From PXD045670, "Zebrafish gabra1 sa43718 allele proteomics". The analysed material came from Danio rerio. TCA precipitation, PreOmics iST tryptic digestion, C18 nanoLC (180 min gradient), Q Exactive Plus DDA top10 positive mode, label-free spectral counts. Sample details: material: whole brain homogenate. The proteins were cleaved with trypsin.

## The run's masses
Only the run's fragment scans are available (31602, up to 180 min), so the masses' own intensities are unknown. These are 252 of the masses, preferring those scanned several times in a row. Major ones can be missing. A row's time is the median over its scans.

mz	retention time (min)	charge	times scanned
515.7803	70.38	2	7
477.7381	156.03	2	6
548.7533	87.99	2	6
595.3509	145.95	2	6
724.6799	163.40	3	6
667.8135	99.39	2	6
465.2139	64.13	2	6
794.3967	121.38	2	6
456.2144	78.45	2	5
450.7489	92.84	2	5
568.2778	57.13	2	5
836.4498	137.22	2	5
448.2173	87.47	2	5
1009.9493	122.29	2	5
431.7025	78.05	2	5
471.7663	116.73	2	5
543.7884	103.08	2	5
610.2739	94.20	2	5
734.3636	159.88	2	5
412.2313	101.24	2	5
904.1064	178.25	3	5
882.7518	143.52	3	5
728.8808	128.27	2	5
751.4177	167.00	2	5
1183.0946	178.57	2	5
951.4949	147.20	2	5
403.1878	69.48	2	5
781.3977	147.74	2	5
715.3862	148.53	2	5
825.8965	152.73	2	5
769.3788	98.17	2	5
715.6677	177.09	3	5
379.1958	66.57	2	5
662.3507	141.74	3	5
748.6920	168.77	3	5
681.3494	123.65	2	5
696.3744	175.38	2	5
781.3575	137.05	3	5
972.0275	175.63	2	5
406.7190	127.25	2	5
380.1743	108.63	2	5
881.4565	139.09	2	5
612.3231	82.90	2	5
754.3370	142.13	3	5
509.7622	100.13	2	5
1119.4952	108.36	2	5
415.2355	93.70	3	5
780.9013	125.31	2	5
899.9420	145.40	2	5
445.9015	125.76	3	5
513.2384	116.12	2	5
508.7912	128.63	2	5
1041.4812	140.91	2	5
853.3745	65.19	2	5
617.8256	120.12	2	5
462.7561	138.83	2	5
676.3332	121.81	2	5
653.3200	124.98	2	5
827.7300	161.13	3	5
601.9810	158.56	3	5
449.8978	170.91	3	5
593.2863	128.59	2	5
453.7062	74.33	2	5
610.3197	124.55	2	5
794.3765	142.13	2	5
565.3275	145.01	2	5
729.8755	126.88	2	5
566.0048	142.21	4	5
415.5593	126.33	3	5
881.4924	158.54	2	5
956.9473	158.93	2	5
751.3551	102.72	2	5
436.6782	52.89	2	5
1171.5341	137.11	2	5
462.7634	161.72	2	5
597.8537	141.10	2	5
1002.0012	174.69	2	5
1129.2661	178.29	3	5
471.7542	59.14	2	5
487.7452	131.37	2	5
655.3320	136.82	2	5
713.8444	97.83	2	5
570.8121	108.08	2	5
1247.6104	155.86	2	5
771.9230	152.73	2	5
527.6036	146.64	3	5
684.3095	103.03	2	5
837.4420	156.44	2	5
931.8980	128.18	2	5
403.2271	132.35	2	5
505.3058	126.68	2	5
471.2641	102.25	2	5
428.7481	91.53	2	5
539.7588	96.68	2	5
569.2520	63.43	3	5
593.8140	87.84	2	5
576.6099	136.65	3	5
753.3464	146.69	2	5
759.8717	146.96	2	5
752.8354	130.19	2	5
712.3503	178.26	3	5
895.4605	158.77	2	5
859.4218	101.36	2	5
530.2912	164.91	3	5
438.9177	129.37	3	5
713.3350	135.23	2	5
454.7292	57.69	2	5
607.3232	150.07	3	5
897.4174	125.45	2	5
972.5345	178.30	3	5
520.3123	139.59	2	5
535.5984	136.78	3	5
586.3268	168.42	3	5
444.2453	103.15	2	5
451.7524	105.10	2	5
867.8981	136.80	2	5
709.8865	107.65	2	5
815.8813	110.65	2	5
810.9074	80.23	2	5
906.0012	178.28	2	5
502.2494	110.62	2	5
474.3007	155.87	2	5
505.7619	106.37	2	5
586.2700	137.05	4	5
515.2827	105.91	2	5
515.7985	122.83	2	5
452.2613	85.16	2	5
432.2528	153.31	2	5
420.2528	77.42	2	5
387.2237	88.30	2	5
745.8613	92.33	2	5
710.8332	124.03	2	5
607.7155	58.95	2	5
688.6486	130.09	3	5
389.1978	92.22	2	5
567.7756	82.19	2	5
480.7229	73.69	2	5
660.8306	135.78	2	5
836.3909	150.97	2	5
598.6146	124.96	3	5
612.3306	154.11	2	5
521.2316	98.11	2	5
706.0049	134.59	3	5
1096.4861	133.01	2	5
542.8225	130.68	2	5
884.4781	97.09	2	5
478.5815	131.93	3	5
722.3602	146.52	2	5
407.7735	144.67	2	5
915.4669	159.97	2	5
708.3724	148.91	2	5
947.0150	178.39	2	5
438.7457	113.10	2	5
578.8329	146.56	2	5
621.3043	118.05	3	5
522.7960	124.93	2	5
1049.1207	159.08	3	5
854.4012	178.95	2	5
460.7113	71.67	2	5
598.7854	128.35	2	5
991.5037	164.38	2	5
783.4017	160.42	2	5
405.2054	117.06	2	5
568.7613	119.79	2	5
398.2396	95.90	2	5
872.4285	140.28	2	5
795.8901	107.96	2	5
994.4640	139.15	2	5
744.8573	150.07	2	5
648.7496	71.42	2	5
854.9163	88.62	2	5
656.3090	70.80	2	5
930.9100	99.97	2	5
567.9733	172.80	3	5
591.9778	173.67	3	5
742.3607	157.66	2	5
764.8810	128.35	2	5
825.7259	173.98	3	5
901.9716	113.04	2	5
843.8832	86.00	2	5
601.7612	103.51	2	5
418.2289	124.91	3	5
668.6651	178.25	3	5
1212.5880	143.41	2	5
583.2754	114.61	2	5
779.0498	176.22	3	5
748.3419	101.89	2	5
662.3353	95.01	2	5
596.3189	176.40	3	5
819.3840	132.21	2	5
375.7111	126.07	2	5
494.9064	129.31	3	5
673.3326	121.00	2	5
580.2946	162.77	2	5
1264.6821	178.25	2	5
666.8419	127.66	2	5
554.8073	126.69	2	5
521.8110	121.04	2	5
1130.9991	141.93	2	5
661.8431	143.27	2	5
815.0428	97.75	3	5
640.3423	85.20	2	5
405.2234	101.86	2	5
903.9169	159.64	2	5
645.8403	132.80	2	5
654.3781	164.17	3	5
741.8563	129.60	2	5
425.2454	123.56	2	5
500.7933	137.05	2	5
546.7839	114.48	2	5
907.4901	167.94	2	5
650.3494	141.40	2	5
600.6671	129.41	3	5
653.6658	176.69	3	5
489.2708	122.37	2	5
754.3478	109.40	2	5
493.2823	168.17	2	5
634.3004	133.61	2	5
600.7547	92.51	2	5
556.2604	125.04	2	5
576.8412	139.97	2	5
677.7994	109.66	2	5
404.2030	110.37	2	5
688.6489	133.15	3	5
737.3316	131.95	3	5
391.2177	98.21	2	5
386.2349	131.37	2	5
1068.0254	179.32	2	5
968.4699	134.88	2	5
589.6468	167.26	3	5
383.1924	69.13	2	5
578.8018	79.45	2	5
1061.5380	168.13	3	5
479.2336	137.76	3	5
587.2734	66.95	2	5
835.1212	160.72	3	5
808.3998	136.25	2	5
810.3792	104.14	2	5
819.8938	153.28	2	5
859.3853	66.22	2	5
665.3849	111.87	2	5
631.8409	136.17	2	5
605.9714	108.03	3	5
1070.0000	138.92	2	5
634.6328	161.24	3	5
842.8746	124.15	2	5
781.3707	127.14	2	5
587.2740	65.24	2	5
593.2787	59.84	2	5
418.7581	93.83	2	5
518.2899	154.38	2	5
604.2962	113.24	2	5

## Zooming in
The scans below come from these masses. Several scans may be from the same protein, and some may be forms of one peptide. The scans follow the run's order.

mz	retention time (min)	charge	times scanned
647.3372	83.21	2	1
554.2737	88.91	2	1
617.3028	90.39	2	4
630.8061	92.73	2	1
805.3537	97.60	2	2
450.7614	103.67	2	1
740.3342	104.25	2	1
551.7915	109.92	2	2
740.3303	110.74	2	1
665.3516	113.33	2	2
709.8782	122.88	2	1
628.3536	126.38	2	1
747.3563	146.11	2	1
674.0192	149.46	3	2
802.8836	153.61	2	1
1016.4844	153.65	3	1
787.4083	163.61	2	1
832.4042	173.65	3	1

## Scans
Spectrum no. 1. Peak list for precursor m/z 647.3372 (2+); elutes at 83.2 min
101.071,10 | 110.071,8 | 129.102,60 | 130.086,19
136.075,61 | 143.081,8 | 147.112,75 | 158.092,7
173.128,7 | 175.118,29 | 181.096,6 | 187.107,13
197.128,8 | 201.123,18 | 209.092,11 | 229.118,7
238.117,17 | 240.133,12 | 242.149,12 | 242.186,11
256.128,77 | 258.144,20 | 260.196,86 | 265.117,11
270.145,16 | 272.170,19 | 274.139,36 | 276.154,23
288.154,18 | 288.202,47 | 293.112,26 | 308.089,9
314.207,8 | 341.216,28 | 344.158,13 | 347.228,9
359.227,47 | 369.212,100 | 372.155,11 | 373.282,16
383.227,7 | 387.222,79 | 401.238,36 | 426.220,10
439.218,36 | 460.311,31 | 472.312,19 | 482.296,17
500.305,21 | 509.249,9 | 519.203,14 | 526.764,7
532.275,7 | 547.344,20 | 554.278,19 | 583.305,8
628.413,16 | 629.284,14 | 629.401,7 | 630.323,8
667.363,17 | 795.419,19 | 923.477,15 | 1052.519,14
Annotation:
- 101.071: immonium Q
- 110.071: immonium H
- 143.081: b2
- 158.092: y1-NH3
- 175.118: y1
- 242.149: b3
- 426.220: y3
- 526.764: y8(2+)
- 554.278: y4
- 667.363: y5
- 795.419: y6
- 923.477: y7
- 1052.519: y8
Best hit: AAVEQQIQNHR
Confidence: 90%
Alternative assignments: nothing close

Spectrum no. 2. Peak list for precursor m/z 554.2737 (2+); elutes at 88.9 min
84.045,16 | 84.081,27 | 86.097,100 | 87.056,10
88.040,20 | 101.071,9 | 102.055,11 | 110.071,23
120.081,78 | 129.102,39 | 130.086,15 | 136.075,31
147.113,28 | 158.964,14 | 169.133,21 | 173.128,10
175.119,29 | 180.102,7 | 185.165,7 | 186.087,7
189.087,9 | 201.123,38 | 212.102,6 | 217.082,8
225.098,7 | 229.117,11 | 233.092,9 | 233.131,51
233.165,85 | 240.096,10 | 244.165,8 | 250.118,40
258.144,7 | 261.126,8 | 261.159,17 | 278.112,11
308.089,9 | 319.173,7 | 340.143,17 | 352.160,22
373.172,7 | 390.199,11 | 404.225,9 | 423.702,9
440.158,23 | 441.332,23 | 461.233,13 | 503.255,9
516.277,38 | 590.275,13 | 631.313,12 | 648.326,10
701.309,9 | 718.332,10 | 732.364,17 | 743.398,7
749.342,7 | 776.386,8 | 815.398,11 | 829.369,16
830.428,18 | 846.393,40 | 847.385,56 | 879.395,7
Annotation:
- 84.045: immonium E-H2O
- 84.081: immonium K-NH3
- 86.097: immonium L/I
- 87.056: immonium N
- 101.071: immonium Q
- 102.055: immonium E
- 120.081: immonium F
- 129.102: y1-H2O
- 130.086: y1-NH3
- 147.113: y1
- 233.165: a2
- 258.144: y2-H2O
- 261.159: b2
- 373.172: y3-NH3
- 390.199: b3
- 461.233: y4
- 590.275: y5
- 701.309: b6-NH3
- 718.332: b6
- 829.369: y7-H2O
- 847.385: y7
Best hit: FIEQEANEK
Confidence: 90%
Alternative assignments: nothing close

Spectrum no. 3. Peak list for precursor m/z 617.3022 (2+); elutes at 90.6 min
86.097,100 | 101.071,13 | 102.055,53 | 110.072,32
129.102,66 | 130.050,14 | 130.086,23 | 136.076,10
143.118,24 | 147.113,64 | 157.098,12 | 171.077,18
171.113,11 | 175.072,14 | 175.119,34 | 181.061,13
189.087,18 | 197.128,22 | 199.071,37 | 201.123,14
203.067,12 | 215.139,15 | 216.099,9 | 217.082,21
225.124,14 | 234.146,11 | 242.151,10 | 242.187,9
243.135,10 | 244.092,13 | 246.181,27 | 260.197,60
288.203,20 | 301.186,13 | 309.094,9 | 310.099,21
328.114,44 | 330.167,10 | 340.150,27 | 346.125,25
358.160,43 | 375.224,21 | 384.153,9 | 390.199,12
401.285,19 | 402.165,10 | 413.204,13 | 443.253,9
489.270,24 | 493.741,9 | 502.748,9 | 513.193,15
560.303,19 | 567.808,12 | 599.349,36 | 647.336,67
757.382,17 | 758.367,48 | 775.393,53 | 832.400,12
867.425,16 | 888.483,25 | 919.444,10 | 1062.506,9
Annotation:
- 86.097: immonium L/I
- 101.071: immonium Q
- 102.055: a1
- 129.102: y1-H2O
- 130.086: y1-NH3
- 147.113: y1
- 189.087: a2
- 199.071: b2-H2O
- 215.139: int. EI-CO
- 216.099: int. QS
- 217.082: b2
- 225.124: int. EI-H2O
- 242.151: int. IQ
- 243.135: int. EI
- 244.092: int. NE
- 246.181: y2
- 328.114: b3-H2O
- 330.167: int. SEI
- 346.125: b3
- 375.224: y3
- 402.165: int. SANE
- 489.270: y4
- 560.303: y5
- 647.336: y6
- 757.382: y7-H2O
- 758.367: y7-NH3
- 775.393: y7
- 888.483: y8
Best hit: ESEIQSANEVK
Confidence: 99%
Alternative assignments: nothing close

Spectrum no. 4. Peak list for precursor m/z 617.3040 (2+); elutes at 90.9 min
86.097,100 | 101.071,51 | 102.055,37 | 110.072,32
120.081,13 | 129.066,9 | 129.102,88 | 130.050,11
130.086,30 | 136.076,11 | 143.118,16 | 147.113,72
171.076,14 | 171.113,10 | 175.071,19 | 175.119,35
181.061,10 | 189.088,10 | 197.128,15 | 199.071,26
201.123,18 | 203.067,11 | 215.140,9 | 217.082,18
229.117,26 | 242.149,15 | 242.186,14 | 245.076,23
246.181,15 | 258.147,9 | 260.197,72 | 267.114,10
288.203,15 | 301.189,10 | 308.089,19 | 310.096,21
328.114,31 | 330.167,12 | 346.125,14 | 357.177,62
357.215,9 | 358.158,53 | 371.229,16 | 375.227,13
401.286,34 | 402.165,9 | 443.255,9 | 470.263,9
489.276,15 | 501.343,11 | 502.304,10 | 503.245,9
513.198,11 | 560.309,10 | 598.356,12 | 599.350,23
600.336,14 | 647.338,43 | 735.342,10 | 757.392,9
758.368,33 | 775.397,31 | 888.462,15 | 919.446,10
The same precursor as scan 3 and at about the same time. The peaks in common include that scan's b3, y1, y2, y3, y4, y5, y6 and y7.
Annotation:
- 86.097: immonium L/I
- 101.071: immonium Q
- 102.055: a1
- 129.102: y1-H2O
- 130.086: y1-NH3
- 147.113: y1
- 189.088: a2
- 199.071: b2-H2O
- 217.082: b2
- 246.181: y2
- 328.114: b3-H2O
- 330.167: int. SEI
- 346.125: b3
- 357.215: y3-H2O
- 375.227: y3
- 402.165: int. SANE
- 489.276: y4
- 560.309: y5
- 647.338: y6
- 757.392: y7-H2O
- 758.368: y7-NH3
- 775.397: y7
Best hit: ESEIQSANEVK
Confidence: 99%
Alternative assignments: nothing close

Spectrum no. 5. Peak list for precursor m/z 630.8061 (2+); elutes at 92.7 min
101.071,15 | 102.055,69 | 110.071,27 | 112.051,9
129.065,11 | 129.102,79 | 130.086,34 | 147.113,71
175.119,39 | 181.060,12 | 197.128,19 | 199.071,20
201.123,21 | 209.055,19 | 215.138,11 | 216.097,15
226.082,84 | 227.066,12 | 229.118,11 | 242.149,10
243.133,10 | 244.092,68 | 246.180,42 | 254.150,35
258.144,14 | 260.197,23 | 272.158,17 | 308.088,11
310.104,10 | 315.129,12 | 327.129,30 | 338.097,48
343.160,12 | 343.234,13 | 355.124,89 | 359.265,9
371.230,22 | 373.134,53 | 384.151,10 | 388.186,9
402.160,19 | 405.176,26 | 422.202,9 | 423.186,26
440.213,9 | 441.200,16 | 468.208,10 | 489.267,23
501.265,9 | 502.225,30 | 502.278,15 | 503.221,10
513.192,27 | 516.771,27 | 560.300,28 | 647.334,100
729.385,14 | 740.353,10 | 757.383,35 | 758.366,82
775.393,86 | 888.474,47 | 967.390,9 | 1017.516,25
Annotation:
- 101.071: immonium Q
- 102.055: a1
- 129.102: y1-H2O
- 130.086: y1-NH3
- 147.113: y1
- 201.123: int. EV-CO
- 215.138: int. EI-CO
- 216.097: a2
- 226.082: b2-H2O
- 227.066: b2-NH3
- 229.118: int. EV
- 242.149: int. IQ
- 243.133: int. EI
- 244.092: b2
- 246.180: y2
- 315.129: int. ANE
- 343.160: int. NEV
- 355.124: b3-H2O
- 373.134: b3
- 402.160: int. SANE
- 468.208: b4-H2O
- 489.267: y4
- 560.300: y5
- 647.334: y6
- 757.383: y7-H2O
- 758.366: y7-NH3
- 775.393: y7
- 888.474: y8
- 1017.516: y9
Best hit: ENEIQSANEVK
Confidence: 99%
Alternative assignments: nothing close

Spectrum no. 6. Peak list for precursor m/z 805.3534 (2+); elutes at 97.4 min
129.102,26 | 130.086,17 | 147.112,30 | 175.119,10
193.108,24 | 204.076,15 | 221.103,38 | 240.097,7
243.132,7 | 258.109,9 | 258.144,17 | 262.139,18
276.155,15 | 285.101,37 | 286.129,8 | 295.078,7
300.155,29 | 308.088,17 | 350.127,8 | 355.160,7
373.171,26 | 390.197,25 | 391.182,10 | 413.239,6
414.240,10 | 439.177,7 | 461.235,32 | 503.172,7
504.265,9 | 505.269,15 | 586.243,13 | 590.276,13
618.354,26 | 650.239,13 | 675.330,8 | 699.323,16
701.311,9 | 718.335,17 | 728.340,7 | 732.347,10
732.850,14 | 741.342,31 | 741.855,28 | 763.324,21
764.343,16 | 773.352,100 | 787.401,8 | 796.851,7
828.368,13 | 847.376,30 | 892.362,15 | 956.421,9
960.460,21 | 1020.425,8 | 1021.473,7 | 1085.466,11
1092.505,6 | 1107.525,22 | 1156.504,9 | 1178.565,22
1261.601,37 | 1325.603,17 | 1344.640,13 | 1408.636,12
Compared with scan 2, this peptide measures about 502.16 Da heavier. Shared peaks include that scan's y1, y4, y5 and y7. Shifted by that mass: that scan's b2 to 763.324 (b6 here), b3 to 892.362 (b7 here).
Annotation:
- 129.102: y1-H2O
- 130.086: y1-NH3
- 147.112: y1
- 221.103: b2-CH4SO
- 258.144: y2-H2O
- 276.155: y2
- 285.101: b2
- 373.171: y3-NH3
- 390.197: y3
- 439.177: b4-CH4SO
- 461.235: y4
- 503.172: b4
- 586.243: b5-CH4SO
- 590.276: y5
- 650.239: b5
- 699.323: b6-CH4SO
- 701.311: y6-NH3
- 718.335: y6
- 763.324: b6
- 773.352: p-CH4SO(2+)
- 828.368: b7-CH4SO
- 847.376: y7
- 892.362: b7
- 956.421: b8-CH4SO
- 960.460: y8
- 1020.425: b8
- 1085.466: b9-CH4SO
- 1107.525: y9
- 1156.504: b10-CH4SO
- 1178.565: y10
- 1261.601: y11-CH4SO
- 1325.603: y11
- 1408.636: y12-CH4SO
Best hit: HM(+15.99)M(+15.99)AFIEQEANEK
Confidence: 99%
Alternative assignments: nothing close

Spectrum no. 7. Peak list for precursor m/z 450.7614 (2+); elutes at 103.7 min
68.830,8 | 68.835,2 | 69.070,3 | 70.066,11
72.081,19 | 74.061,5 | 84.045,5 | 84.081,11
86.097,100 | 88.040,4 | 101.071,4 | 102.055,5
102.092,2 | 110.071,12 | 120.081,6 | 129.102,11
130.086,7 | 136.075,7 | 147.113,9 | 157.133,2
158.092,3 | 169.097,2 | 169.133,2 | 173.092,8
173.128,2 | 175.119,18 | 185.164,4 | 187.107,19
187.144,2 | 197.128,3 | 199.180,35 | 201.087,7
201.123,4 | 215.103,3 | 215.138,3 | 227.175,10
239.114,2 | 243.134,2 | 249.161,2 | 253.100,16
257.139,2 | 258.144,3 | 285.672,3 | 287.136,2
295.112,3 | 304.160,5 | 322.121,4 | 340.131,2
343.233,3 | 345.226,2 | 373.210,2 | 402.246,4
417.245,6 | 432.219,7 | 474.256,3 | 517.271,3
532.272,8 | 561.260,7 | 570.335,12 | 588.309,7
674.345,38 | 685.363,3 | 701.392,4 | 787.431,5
Annotation:
- 84.045: immonium E-H2O
- 86.097: immonium L/I
- 101.071: immonium Q
- 102.055: immonium E
- 158.092: y1-NH3
- 175.119: y1
- 199.180: a2
- 215.138: int. LE-CO
- 227.175: b2
- 243.134: int. LE
- 287.136: y2-NH3
- 304.160: y2
- 432.219: y3
- 561.260: y4
- 674.345: y5
- 787.431: y6
Best hit: IILEQER
Confidence: 99%
Alternative assignments: nothing close
Another precursor seems to contribute: AEIADLNR, 2+, precursor 451.24. Ions: b2 201.087, y3 402.246, y4 517.271, y5 588.309, y6 701.392

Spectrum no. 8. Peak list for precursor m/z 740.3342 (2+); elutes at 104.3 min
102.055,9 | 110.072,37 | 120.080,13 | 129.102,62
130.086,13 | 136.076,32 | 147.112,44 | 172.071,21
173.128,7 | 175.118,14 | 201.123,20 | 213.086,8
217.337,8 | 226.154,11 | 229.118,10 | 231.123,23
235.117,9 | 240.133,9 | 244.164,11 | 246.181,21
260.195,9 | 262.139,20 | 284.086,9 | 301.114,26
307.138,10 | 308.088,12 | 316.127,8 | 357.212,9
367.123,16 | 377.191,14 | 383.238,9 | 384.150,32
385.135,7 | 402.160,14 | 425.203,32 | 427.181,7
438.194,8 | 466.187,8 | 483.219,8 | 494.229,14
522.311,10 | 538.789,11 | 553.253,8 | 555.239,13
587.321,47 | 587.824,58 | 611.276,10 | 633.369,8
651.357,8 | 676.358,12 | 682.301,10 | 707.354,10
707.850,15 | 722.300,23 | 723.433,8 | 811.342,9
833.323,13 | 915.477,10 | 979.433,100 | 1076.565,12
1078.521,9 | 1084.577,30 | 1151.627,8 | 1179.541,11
Annotation:
- 102.055: immonium E
- 129.102: y1-H2O
- 130.086: y1-NH3
- 136.076: immonium Y
- 147.112: y1
- 172.071: b2
- 262.139: y2
- 284.086: b3-NH3
- 301.114: b3
- 384.150: b4-H2O
- 385.135: b4-NH3
- 402.160: b4
- 425.203: y3
- 427.181: int. PAEE
- 483.219: b5-H2O
- 553.253: y4
- 555.239: int. PAEEQ
- 682.301: y5
- 811.342: y6
- 979.433: y8
- 1179.541: y10
Best hit: NGETVPAEEQYDK
Confidence: 99%
Alternative assignments: nothing close

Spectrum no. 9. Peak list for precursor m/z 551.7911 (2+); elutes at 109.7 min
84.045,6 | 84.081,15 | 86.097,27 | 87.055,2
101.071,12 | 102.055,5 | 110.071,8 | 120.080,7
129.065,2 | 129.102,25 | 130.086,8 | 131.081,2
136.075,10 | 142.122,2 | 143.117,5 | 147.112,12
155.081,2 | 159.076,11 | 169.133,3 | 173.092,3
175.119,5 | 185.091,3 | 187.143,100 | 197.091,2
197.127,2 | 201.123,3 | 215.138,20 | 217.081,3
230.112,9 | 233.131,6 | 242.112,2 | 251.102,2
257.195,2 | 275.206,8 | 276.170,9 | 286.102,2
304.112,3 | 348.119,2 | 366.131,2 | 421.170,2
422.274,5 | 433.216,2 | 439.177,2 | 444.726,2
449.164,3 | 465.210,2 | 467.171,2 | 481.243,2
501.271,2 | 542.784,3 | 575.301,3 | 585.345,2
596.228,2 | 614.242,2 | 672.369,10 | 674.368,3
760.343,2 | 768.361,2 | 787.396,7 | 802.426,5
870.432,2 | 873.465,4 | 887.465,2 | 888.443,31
Annotation:
- 84.045: immonium E-H2O
- 84.081: immonium K-NH3
- 86.097: immonium L/I
- 102.055: immonium E
- 129.102: y1-H2O
- 130.086: y1-NH3
- 131.081: a2
- 147.112: y1
- 159.076: b2
- 201.123: y2-NH3
- 230.112: b3
- 542.784: p-H2O(2+)
- 575.301: y5
- 674.368: y6
- 802.426: y8
- 873.465: y9
Best hit: TGAAGAVLDEAK
Confidence: 98%
Alternative assignments: nothing close
Another precursor seems to contribute: TLTDSYFKK, 2+, precursor 551.79. Ions: b2 215.138, y2 275.206, y3 422.274, y5 672.369, y6 787.396, y7 888.443

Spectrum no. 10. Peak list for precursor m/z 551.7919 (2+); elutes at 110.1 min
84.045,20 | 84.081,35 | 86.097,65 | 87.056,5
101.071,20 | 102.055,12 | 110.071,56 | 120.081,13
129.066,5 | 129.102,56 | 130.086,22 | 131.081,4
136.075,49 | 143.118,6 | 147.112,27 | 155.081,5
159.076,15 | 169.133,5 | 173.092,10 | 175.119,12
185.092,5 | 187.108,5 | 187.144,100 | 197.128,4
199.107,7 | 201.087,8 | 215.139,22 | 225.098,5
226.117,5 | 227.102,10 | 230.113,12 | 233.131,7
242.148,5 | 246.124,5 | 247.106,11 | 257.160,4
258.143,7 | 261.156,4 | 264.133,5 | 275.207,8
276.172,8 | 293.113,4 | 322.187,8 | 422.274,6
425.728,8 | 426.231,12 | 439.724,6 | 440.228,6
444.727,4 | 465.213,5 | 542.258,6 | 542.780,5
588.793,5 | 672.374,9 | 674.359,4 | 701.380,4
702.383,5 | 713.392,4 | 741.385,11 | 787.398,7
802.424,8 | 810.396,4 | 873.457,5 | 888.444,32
Annotation:
- 84.081: immonium K-NH3
- 86.097: immonium L/I
- 120.081: immonium F
- 129.102: y1-H2O
- 130.086: y1-NH3
- 136.075: immonium Y
- 147.112: y1
- 187.144: a2
- 197.128: b2-H2O
- 215.139: b2
- 275.207: y2
- 276.172: int. FK
- 422.274: y3
- 444.727: y7(2+)
- 672.374: y5
- 787.398: y6
- 888.444: y7
Best hit: TLTDSYFKK
Confidence: 90%
Alternative assignments: nothing close

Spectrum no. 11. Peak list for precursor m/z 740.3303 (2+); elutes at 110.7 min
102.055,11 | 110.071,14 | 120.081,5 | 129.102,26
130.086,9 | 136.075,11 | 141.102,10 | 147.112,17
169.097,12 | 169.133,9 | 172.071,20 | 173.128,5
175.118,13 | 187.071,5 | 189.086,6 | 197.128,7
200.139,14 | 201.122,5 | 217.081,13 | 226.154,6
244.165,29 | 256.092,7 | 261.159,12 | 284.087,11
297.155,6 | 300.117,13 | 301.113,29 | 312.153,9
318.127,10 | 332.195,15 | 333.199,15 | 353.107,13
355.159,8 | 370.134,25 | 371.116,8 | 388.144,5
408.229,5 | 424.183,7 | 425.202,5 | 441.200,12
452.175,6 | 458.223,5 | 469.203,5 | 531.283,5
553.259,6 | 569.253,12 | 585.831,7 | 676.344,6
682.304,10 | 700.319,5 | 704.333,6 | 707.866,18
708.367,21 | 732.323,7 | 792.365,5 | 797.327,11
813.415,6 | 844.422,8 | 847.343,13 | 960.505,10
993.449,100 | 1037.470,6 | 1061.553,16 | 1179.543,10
Annotation:
- 102.055: immonium E
- 129.102: y1-H2O
- 130.086: y1-NH3
- 136.075: immonium Y
- 147.112: y1
- 172.071: b2
- 284.087: b3-NH3
- 301.113: b3
- 312.153: int. PVD
- 370.134: b4-H2O
- 371.116: b4-NH3
- 388.144: b4
- 425.202: y3
- 441.200: int. PVDE
- 469.203: b5-H2O
- 553.259: y4
- 569.253: int. PVDEQ
- 682.304: y5
- 797.327: y6
- 993.449: y8
- 1179.543: y10
Best hit: NGESVPVDEQYDK
Confidence: 90%
Alternative assignments: nothing close

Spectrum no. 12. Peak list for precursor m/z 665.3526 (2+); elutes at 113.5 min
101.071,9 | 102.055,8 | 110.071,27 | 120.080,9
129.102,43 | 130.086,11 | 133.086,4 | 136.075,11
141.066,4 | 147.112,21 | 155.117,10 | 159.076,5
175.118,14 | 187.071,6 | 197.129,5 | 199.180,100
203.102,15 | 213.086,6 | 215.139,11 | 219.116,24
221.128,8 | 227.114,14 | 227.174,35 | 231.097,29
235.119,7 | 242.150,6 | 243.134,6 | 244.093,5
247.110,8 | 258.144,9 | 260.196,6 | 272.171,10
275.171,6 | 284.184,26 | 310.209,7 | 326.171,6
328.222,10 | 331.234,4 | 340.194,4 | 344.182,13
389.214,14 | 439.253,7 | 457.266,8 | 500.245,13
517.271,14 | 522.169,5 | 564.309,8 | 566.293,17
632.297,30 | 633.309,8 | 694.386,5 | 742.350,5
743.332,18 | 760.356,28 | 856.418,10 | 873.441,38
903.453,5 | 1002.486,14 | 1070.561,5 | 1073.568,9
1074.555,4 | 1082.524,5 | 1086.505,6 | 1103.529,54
Annotation:
- 101.071: immonium Q
- 102.055: immonium E
- 129.102: y1-H2O
- 130.086: y1-NH3
- 147.112: y1
- 197.129: int. IT-H2O
- 199.180: a2
- 203.102: int. TE-CO
- 213.086: int. TE-H2O
- 215.139: int. IT
- 227.174: b2
- 231.097: int. TE
- 242.150: int. LQ
- 243.134: int. EL
- 244.093: int. QD
- 258.144: y2-NH3
- 275.171: y2
- 310.209: b3-H2O
- 326.171: int. ITE-H2O
- 328.222: b3
- 344.182: int. ITE
- 389.214: y3
- 439.253: b4-H2O
- 457.266: b4
- 500.245: y4-NH3
- 517.271: y4
- 632.297: y5
- 742.350: y6-H2O
- 743.332: y6-NH3
- 760.356: y6
- 856.418: y7-NH3
- 873.441: y7
- 1002.486: y8
- 1086.505: y9-NH3
- 1103.529: y9
Best hit: LITELQDQNQK
Confidence: 99%
Alternative assignments: nothing close

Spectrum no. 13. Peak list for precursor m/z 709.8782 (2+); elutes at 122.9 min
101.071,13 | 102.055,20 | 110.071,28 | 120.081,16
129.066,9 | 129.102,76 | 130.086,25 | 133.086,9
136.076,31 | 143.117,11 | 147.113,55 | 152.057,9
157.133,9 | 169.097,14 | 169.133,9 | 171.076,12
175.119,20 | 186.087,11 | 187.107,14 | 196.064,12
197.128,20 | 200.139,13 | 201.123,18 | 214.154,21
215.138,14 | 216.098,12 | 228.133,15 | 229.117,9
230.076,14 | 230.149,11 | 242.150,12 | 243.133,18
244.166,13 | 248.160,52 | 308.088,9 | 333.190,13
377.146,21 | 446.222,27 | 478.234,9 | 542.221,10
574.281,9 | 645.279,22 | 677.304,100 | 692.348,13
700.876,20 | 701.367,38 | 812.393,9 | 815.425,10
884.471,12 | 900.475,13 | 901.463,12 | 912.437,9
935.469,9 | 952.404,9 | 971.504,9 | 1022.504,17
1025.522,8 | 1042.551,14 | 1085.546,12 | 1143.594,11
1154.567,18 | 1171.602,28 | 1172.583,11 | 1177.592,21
Annotation:
- 101.071: a1
- 102.055: immonium E
- 129.102: y1-H2O
- 130.086: y1-NH3
- 147.113: y1
- 214.154: a2
- 230.149: y2-H2O
- 242.150: b2
- 248.160: y2
- 700.876: p-H2O(2+)
- 701.367: p-NH3(2+)
- 912.437: b8-NH3
- 1025.522: b9-NH3
- 1042.551: b9
- 1143.594: a10
- 1154.567: b10-NH3
- 1171.602: b10
Best hit: QLSSLRDELETK
Confidence: 55%
Alternative assignments: QISSLRDELETK, 35%
The I/L forms fit the peaks equally well.

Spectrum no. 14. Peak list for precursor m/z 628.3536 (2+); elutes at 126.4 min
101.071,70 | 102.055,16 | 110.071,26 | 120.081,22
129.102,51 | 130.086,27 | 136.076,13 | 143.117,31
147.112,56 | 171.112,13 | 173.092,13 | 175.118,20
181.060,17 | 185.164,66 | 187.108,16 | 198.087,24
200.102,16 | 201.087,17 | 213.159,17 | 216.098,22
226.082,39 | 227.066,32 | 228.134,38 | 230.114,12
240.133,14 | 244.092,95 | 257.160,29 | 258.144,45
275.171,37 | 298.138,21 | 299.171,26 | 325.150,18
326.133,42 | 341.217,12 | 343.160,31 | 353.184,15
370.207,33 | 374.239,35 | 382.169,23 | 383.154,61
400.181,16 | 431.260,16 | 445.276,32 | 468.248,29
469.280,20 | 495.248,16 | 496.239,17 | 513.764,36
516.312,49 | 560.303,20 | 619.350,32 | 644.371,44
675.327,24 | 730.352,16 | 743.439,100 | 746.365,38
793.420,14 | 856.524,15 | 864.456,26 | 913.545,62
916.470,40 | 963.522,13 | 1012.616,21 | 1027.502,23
Annotation:
- 101.071: a1
- 129.102: y1-H2O
- 130.086: y1-NH3
- 143.117: int. GI-CO
- 147.112: y1
- 171.112: int. GI
- 200.102: int. QA
- 216.098: a2
- 226.082: b2-H2O
- 227.066: b2-NH3
- 228.134: int. VQ
- 244.092: b2
- 257.160: y2-H2O
- 258.144: y2-NH3
- 275.171: y2
- 299.171: int. VQA
- 325.150: b3-H2O
- 326.133: b3-NH3
- 343.160: b3
- 370.207: int. VQAA
- 374.239: y3
- 382.169: b4-H2O
- 383.154: b4-NH3
- 400.181: b4
- 445.276: y4
- 496.239: b5-NH3
- 516.312: y5
- 619.350: p-H2O(2+)
- 644.371: y6
- 743.439: y7
- 793.420: b8-H2O
- 856.524: y8
- 864.456: b9-H2O
- 913.545: y9
- 963.522: b10-H2O
- 1012.616: y10
Best hit: QDVGIVQAAVQK
Confidence: 99%
Alternative assignments: nothing close
Another precursor seems to contribute: LVQGLADEGNLK, 2+, precursor 628.85. Ions: b2 213.159, b3 341.217, y4 431.260, y5 560.303, y6 675.327, y7 746.365, y9 916.470

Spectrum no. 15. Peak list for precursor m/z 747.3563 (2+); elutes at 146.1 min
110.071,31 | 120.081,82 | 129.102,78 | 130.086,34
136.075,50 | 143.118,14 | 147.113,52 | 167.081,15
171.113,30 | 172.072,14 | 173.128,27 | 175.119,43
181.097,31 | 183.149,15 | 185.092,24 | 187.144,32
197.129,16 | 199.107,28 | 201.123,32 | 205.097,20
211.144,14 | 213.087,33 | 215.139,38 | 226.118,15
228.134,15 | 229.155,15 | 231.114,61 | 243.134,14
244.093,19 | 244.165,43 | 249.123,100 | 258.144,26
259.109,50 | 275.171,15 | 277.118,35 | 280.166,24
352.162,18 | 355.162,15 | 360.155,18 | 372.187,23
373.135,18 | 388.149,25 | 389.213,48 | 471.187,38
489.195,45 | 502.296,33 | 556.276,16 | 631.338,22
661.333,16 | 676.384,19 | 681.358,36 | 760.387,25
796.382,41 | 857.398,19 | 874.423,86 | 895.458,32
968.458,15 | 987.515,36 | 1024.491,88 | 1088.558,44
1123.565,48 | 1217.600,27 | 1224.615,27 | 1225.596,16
Annotation:
- 120.081: immonium F
- 129.102: y1-H2O
- 130.086: y1-NH3
- 147.113: y1
- 249.123: a2
- 258.144: y2-NH3
- 259.109: b2-H2O
- 275.171: y2
- 277.118: b2
- 372.187: y3-NH3
- 373.135: int. NEE
- 388.149: b3-H2O
- 389.213: y3
- 489.195: b4-H2O
- 502.296: y4
- 631.338: y5
- 760.387: y6
- 857.398: y7-NH3
- 874.423: y7
- 987.515: y8
- 1088.558: y9
- 1217.600: y10
Best hit: EFETLNEELNQK
Confidence: 90%
Alternative assignments: nothing close
Another precursor seems to contribute: GNPTVEVDLYTER, 2+, precursor 746.87. Ions: b2 172.072, y1 175.119, y5 681.358, y6 796.382, y7 895.458, y8 1024.491, y9 1123.565, y10 1224.615

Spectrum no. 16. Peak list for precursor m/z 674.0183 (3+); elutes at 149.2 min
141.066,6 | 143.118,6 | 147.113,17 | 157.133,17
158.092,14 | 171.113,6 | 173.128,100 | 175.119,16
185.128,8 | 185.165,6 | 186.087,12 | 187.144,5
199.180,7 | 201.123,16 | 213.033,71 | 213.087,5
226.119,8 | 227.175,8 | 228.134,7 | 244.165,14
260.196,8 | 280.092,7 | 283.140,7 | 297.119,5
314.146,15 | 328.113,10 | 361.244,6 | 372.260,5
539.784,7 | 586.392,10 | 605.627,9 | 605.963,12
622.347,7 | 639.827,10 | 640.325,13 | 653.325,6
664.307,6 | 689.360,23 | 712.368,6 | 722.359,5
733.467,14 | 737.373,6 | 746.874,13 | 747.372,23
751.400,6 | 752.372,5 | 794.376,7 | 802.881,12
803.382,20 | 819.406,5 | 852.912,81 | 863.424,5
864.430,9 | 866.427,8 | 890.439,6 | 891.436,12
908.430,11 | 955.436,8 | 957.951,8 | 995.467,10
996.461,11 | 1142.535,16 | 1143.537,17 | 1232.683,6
Annotation:
- 147.113: y1
- 157.133: a2
- 185.128: b2
- 244.165: y2
- 372.260: y3
- 586.392: y5
- 733.467: y6
- 1232.683: y11
Best hit: ALQAM(+15.99)EQGEEALFTIKPK
Confidence: 90%
Alternative assignments: nothing close

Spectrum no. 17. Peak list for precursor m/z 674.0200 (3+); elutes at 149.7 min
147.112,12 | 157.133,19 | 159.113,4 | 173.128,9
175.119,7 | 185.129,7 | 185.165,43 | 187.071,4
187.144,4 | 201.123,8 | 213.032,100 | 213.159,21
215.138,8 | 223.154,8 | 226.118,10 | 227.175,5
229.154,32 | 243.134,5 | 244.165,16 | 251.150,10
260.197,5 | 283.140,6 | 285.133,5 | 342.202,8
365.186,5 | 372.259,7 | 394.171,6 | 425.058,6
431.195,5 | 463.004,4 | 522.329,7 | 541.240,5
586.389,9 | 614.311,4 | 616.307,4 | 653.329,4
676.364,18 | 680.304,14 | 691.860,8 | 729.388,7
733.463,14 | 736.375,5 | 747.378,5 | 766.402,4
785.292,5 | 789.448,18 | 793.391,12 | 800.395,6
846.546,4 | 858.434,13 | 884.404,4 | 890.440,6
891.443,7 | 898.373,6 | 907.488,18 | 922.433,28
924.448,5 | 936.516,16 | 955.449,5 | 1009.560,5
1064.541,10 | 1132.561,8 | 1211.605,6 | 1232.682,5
The same precursor as scan 16. Shared peaks include scan 16's b2, y1, y2, y3, y5, y6 and y11.
Annotation:
- 147.112: y1
- 157.133: a2
- 185.129: b2
- 244.165: y2
- 372.259: y3
- 586.389: y5
- 733.463: y6
- 846.546: y7
- 1232.682: y11
Best hit: ALQAM(+15.99)EQGEEALFTIKPK
Confidence: 90%
Alternative assignments: nothing close

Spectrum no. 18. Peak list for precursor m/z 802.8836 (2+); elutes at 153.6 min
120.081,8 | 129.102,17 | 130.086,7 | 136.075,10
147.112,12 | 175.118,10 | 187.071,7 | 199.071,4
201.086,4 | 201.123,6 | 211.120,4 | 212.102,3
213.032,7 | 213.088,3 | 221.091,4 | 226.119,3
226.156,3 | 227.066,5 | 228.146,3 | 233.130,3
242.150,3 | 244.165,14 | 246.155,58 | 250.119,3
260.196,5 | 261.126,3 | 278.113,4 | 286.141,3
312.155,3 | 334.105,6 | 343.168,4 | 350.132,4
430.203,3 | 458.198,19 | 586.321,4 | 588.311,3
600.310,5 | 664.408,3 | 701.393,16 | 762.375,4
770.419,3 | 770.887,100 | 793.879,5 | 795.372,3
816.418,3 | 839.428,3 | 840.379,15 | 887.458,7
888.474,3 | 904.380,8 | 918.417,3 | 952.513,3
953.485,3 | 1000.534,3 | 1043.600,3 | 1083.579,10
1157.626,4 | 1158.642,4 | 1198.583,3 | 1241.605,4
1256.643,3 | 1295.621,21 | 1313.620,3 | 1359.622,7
Annotation:
- 175.118: y1
- 211.120: b2-NH3
- 228.146: b2
- 246.155: y2
- 343.168: b3
- 430.203: a4
- 458.198: b4
- 588.311: y5
- 701.393: y6
- 770.887: p-CH4SO(2+)
- 793.879: p-H2O(2+)
- 816.418: y7
- 840.379: b8-CH4SO
- 887.458: y8
- 904.380: b8
- 1000.534: y9
- 1083.579: y10-CH4SO
- 1295.621: b12-CH4SO
- 1359.622: b12
Best hit: ARDDM(+15.99)IADLLNDAR
Confidence: 90%
Alternative assignments: nothing close

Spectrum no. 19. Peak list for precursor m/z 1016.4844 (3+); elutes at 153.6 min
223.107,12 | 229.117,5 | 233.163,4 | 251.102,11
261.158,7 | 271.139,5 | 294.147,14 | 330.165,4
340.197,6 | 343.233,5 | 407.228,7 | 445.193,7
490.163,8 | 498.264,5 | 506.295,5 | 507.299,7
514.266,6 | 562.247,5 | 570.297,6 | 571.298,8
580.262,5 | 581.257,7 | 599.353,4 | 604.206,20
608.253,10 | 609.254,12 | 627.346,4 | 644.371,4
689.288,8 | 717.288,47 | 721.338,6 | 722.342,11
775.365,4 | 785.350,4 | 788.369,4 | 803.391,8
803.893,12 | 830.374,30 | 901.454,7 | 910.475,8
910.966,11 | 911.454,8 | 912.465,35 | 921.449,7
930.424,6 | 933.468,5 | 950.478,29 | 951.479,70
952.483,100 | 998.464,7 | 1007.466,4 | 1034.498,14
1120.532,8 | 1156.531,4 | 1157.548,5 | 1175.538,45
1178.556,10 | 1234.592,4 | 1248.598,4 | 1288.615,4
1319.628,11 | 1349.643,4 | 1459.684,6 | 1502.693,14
Annotation:
- 223.107: a2
- 251.102: b2
- 562.247: b5-H2O
- 580.262: b5
- 912.465: y8
- 921.449: y16(2+)
- 1034.498: y18(2+)
- 1120.532: y20(2+)
- 1234.592: y22(2+)
- 1349.643: y24(2+)
- 1502.693: y13
Best hit: SYVTEIDATPEPNKPSQYDPHLGFGER
Confidence: 90%
Alternative assignments: nothing close

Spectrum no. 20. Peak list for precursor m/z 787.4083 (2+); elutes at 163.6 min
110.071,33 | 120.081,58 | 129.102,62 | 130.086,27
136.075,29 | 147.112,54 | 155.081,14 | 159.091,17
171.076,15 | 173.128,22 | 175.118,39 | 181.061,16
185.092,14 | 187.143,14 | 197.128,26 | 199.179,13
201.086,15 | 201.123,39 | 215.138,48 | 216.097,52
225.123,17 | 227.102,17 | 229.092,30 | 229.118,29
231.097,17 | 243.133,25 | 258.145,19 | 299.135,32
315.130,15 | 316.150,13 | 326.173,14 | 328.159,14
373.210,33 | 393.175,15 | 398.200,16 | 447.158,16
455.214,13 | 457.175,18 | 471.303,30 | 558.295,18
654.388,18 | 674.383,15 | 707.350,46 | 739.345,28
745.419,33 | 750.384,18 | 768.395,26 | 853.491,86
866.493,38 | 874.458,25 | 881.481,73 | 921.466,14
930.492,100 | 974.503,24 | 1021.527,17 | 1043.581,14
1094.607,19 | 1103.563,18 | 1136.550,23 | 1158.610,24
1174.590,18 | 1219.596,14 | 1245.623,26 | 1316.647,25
Annotation:
- 129.102: y1-H2O
- 130.086: y1-NH3
- 147.112: y1
- 216.097: b2
- 258.145: y2-H2O
- 299.135: b3-H2O
- 316.150: int. TVD
- 326.173: int. DLP
- 373.210: y3
- 398.200: b4-H2O
- 558.295: int. PSLM(+15.99)L
- 866.493: y8-CH4SO
- 930.492: y8
- 1043.581: y9
- 1094.607: y10-CH4SO
- 1158.610: y10
Best hit: NTTVDLPSLM(+15.99)LPEK
Confidence: 90%
Alternative assignments: nothing close
Another precursor seems to contribute: IEGRPGASLPPM(+15.99)DFEALESGLR, 3+, precursor 786.73. Ions: y1 175.118, b2 243.133, y6 674.383, y7 745.419, b8 768.395, y8 874.458, b9 881.481, y9 1021.527, y10 1136.550

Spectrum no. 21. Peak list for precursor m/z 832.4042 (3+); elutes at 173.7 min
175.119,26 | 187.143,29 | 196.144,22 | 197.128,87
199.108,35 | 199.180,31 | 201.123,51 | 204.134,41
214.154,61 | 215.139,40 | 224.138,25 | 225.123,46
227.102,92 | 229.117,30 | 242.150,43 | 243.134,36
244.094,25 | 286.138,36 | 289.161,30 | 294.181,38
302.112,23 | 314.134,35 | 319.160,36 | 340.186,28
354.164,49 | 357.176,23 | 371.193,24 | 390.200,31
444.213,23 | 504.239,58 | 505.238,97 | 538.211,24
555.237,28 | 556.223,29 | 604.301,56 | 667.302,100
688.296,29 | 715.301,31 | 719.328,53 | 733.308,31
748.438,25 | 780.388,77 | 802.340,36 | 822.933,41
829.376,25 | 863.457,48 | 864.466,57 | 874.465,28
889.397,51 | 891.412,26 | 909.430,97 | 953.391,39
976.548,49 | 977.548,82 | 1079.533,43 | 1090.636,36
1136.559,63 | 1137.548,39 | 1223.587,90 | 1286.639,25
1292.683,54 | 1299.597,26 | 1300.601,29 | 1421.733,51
Annotation:
- 201.123: a2
- 204.134: y2
- 229.117: b2
- 244.094: int. ADG
- 314.134: int. SPE
- 319.160: y3
- 340.186: int. PEI
- 357.176: b3
- 390.200: y4
- 504.239: y5
- 667.302: y6
- 715.301: b6-H2O
- 733.308: b6
- 780.388: y7
- 829.376: b7-NH3
- 891.412: y8-H2O
- 909.430: y8
- 1079.533: y10
- 1136.559: y11
- 1223.587: y12
Best hit: IDQDNFLSPEISGGIELYNADGK
Confidence: 99%
Alternative assignments: nothing close

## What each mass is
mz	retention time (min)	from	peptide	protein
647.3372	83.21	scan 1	AAVEQQIQNHR	kif5bb
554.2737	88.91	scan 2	FIEQEANEK	atp6v1e1b
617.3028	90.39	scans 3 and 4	ESEIQSANEVK	a variant or close relative of kif5bb
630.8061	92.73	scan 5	ENEIQSANEVK	kif5bb
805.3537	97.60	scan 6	HM(+15.99)M(+15.99)AFIEQEANEK	atp6v1e1b
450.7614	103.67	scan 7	IILEQER	kif5bb
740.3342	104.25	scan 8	NGETVPAEEQYDK	a variant or close relative of kif5bb
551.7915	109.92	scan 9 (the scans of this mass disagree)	TGAAGAVLDEAK	a variant or close relative of kif5bb
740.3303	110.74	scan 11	NGESVPVDEQYDK	kif5bb
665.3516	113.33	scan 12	LITELQDQNQK	kif5bb
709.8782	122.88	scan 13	QLSSLRDELETK (I or L uncertain)	kif5bb
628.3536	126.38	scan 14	QDVGIVQAAVQK	atp6v1e1b
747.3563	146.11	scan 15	EFETLNEELNQK	kif5bb
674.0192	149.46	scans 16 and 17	ALQAM(+15.99)EQGEEALFTIKPK	fkbp4
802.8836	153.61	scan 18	ARDDM(+15.99)IADLLNDAR	atp6v1e1b
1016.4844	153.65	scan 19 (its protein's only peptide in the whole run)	SYVTEIDATPEPNKPSQYDPHLGFGER	ndufb7 (rests on one peptide)
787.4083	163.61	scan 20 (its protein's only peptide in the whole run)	NTTVDLPSLM(+15.99)LPEK	ahctf1 (rests on one peptide)
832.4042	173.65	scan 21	IDQDNFLSPEISGGIELYNADGK	atp6v1e1b

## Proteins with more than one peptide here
- Scans 1, 3, 4, 5, 7, 8, 9, 11, 12, 13 and 15: 10 peptides of Kinesin-like protein (kif5bb, A0A0R4IRM1) or of its close relatives.
- Scans 2, 6, 14, 18 and 21: 5 peptides of V-type proton ATPase subunit E 1 (atp6v1e1b, Q8JHH4). These scans cover residues 14-26, 86-99, 139-150 and 167-189 of its 226 residues.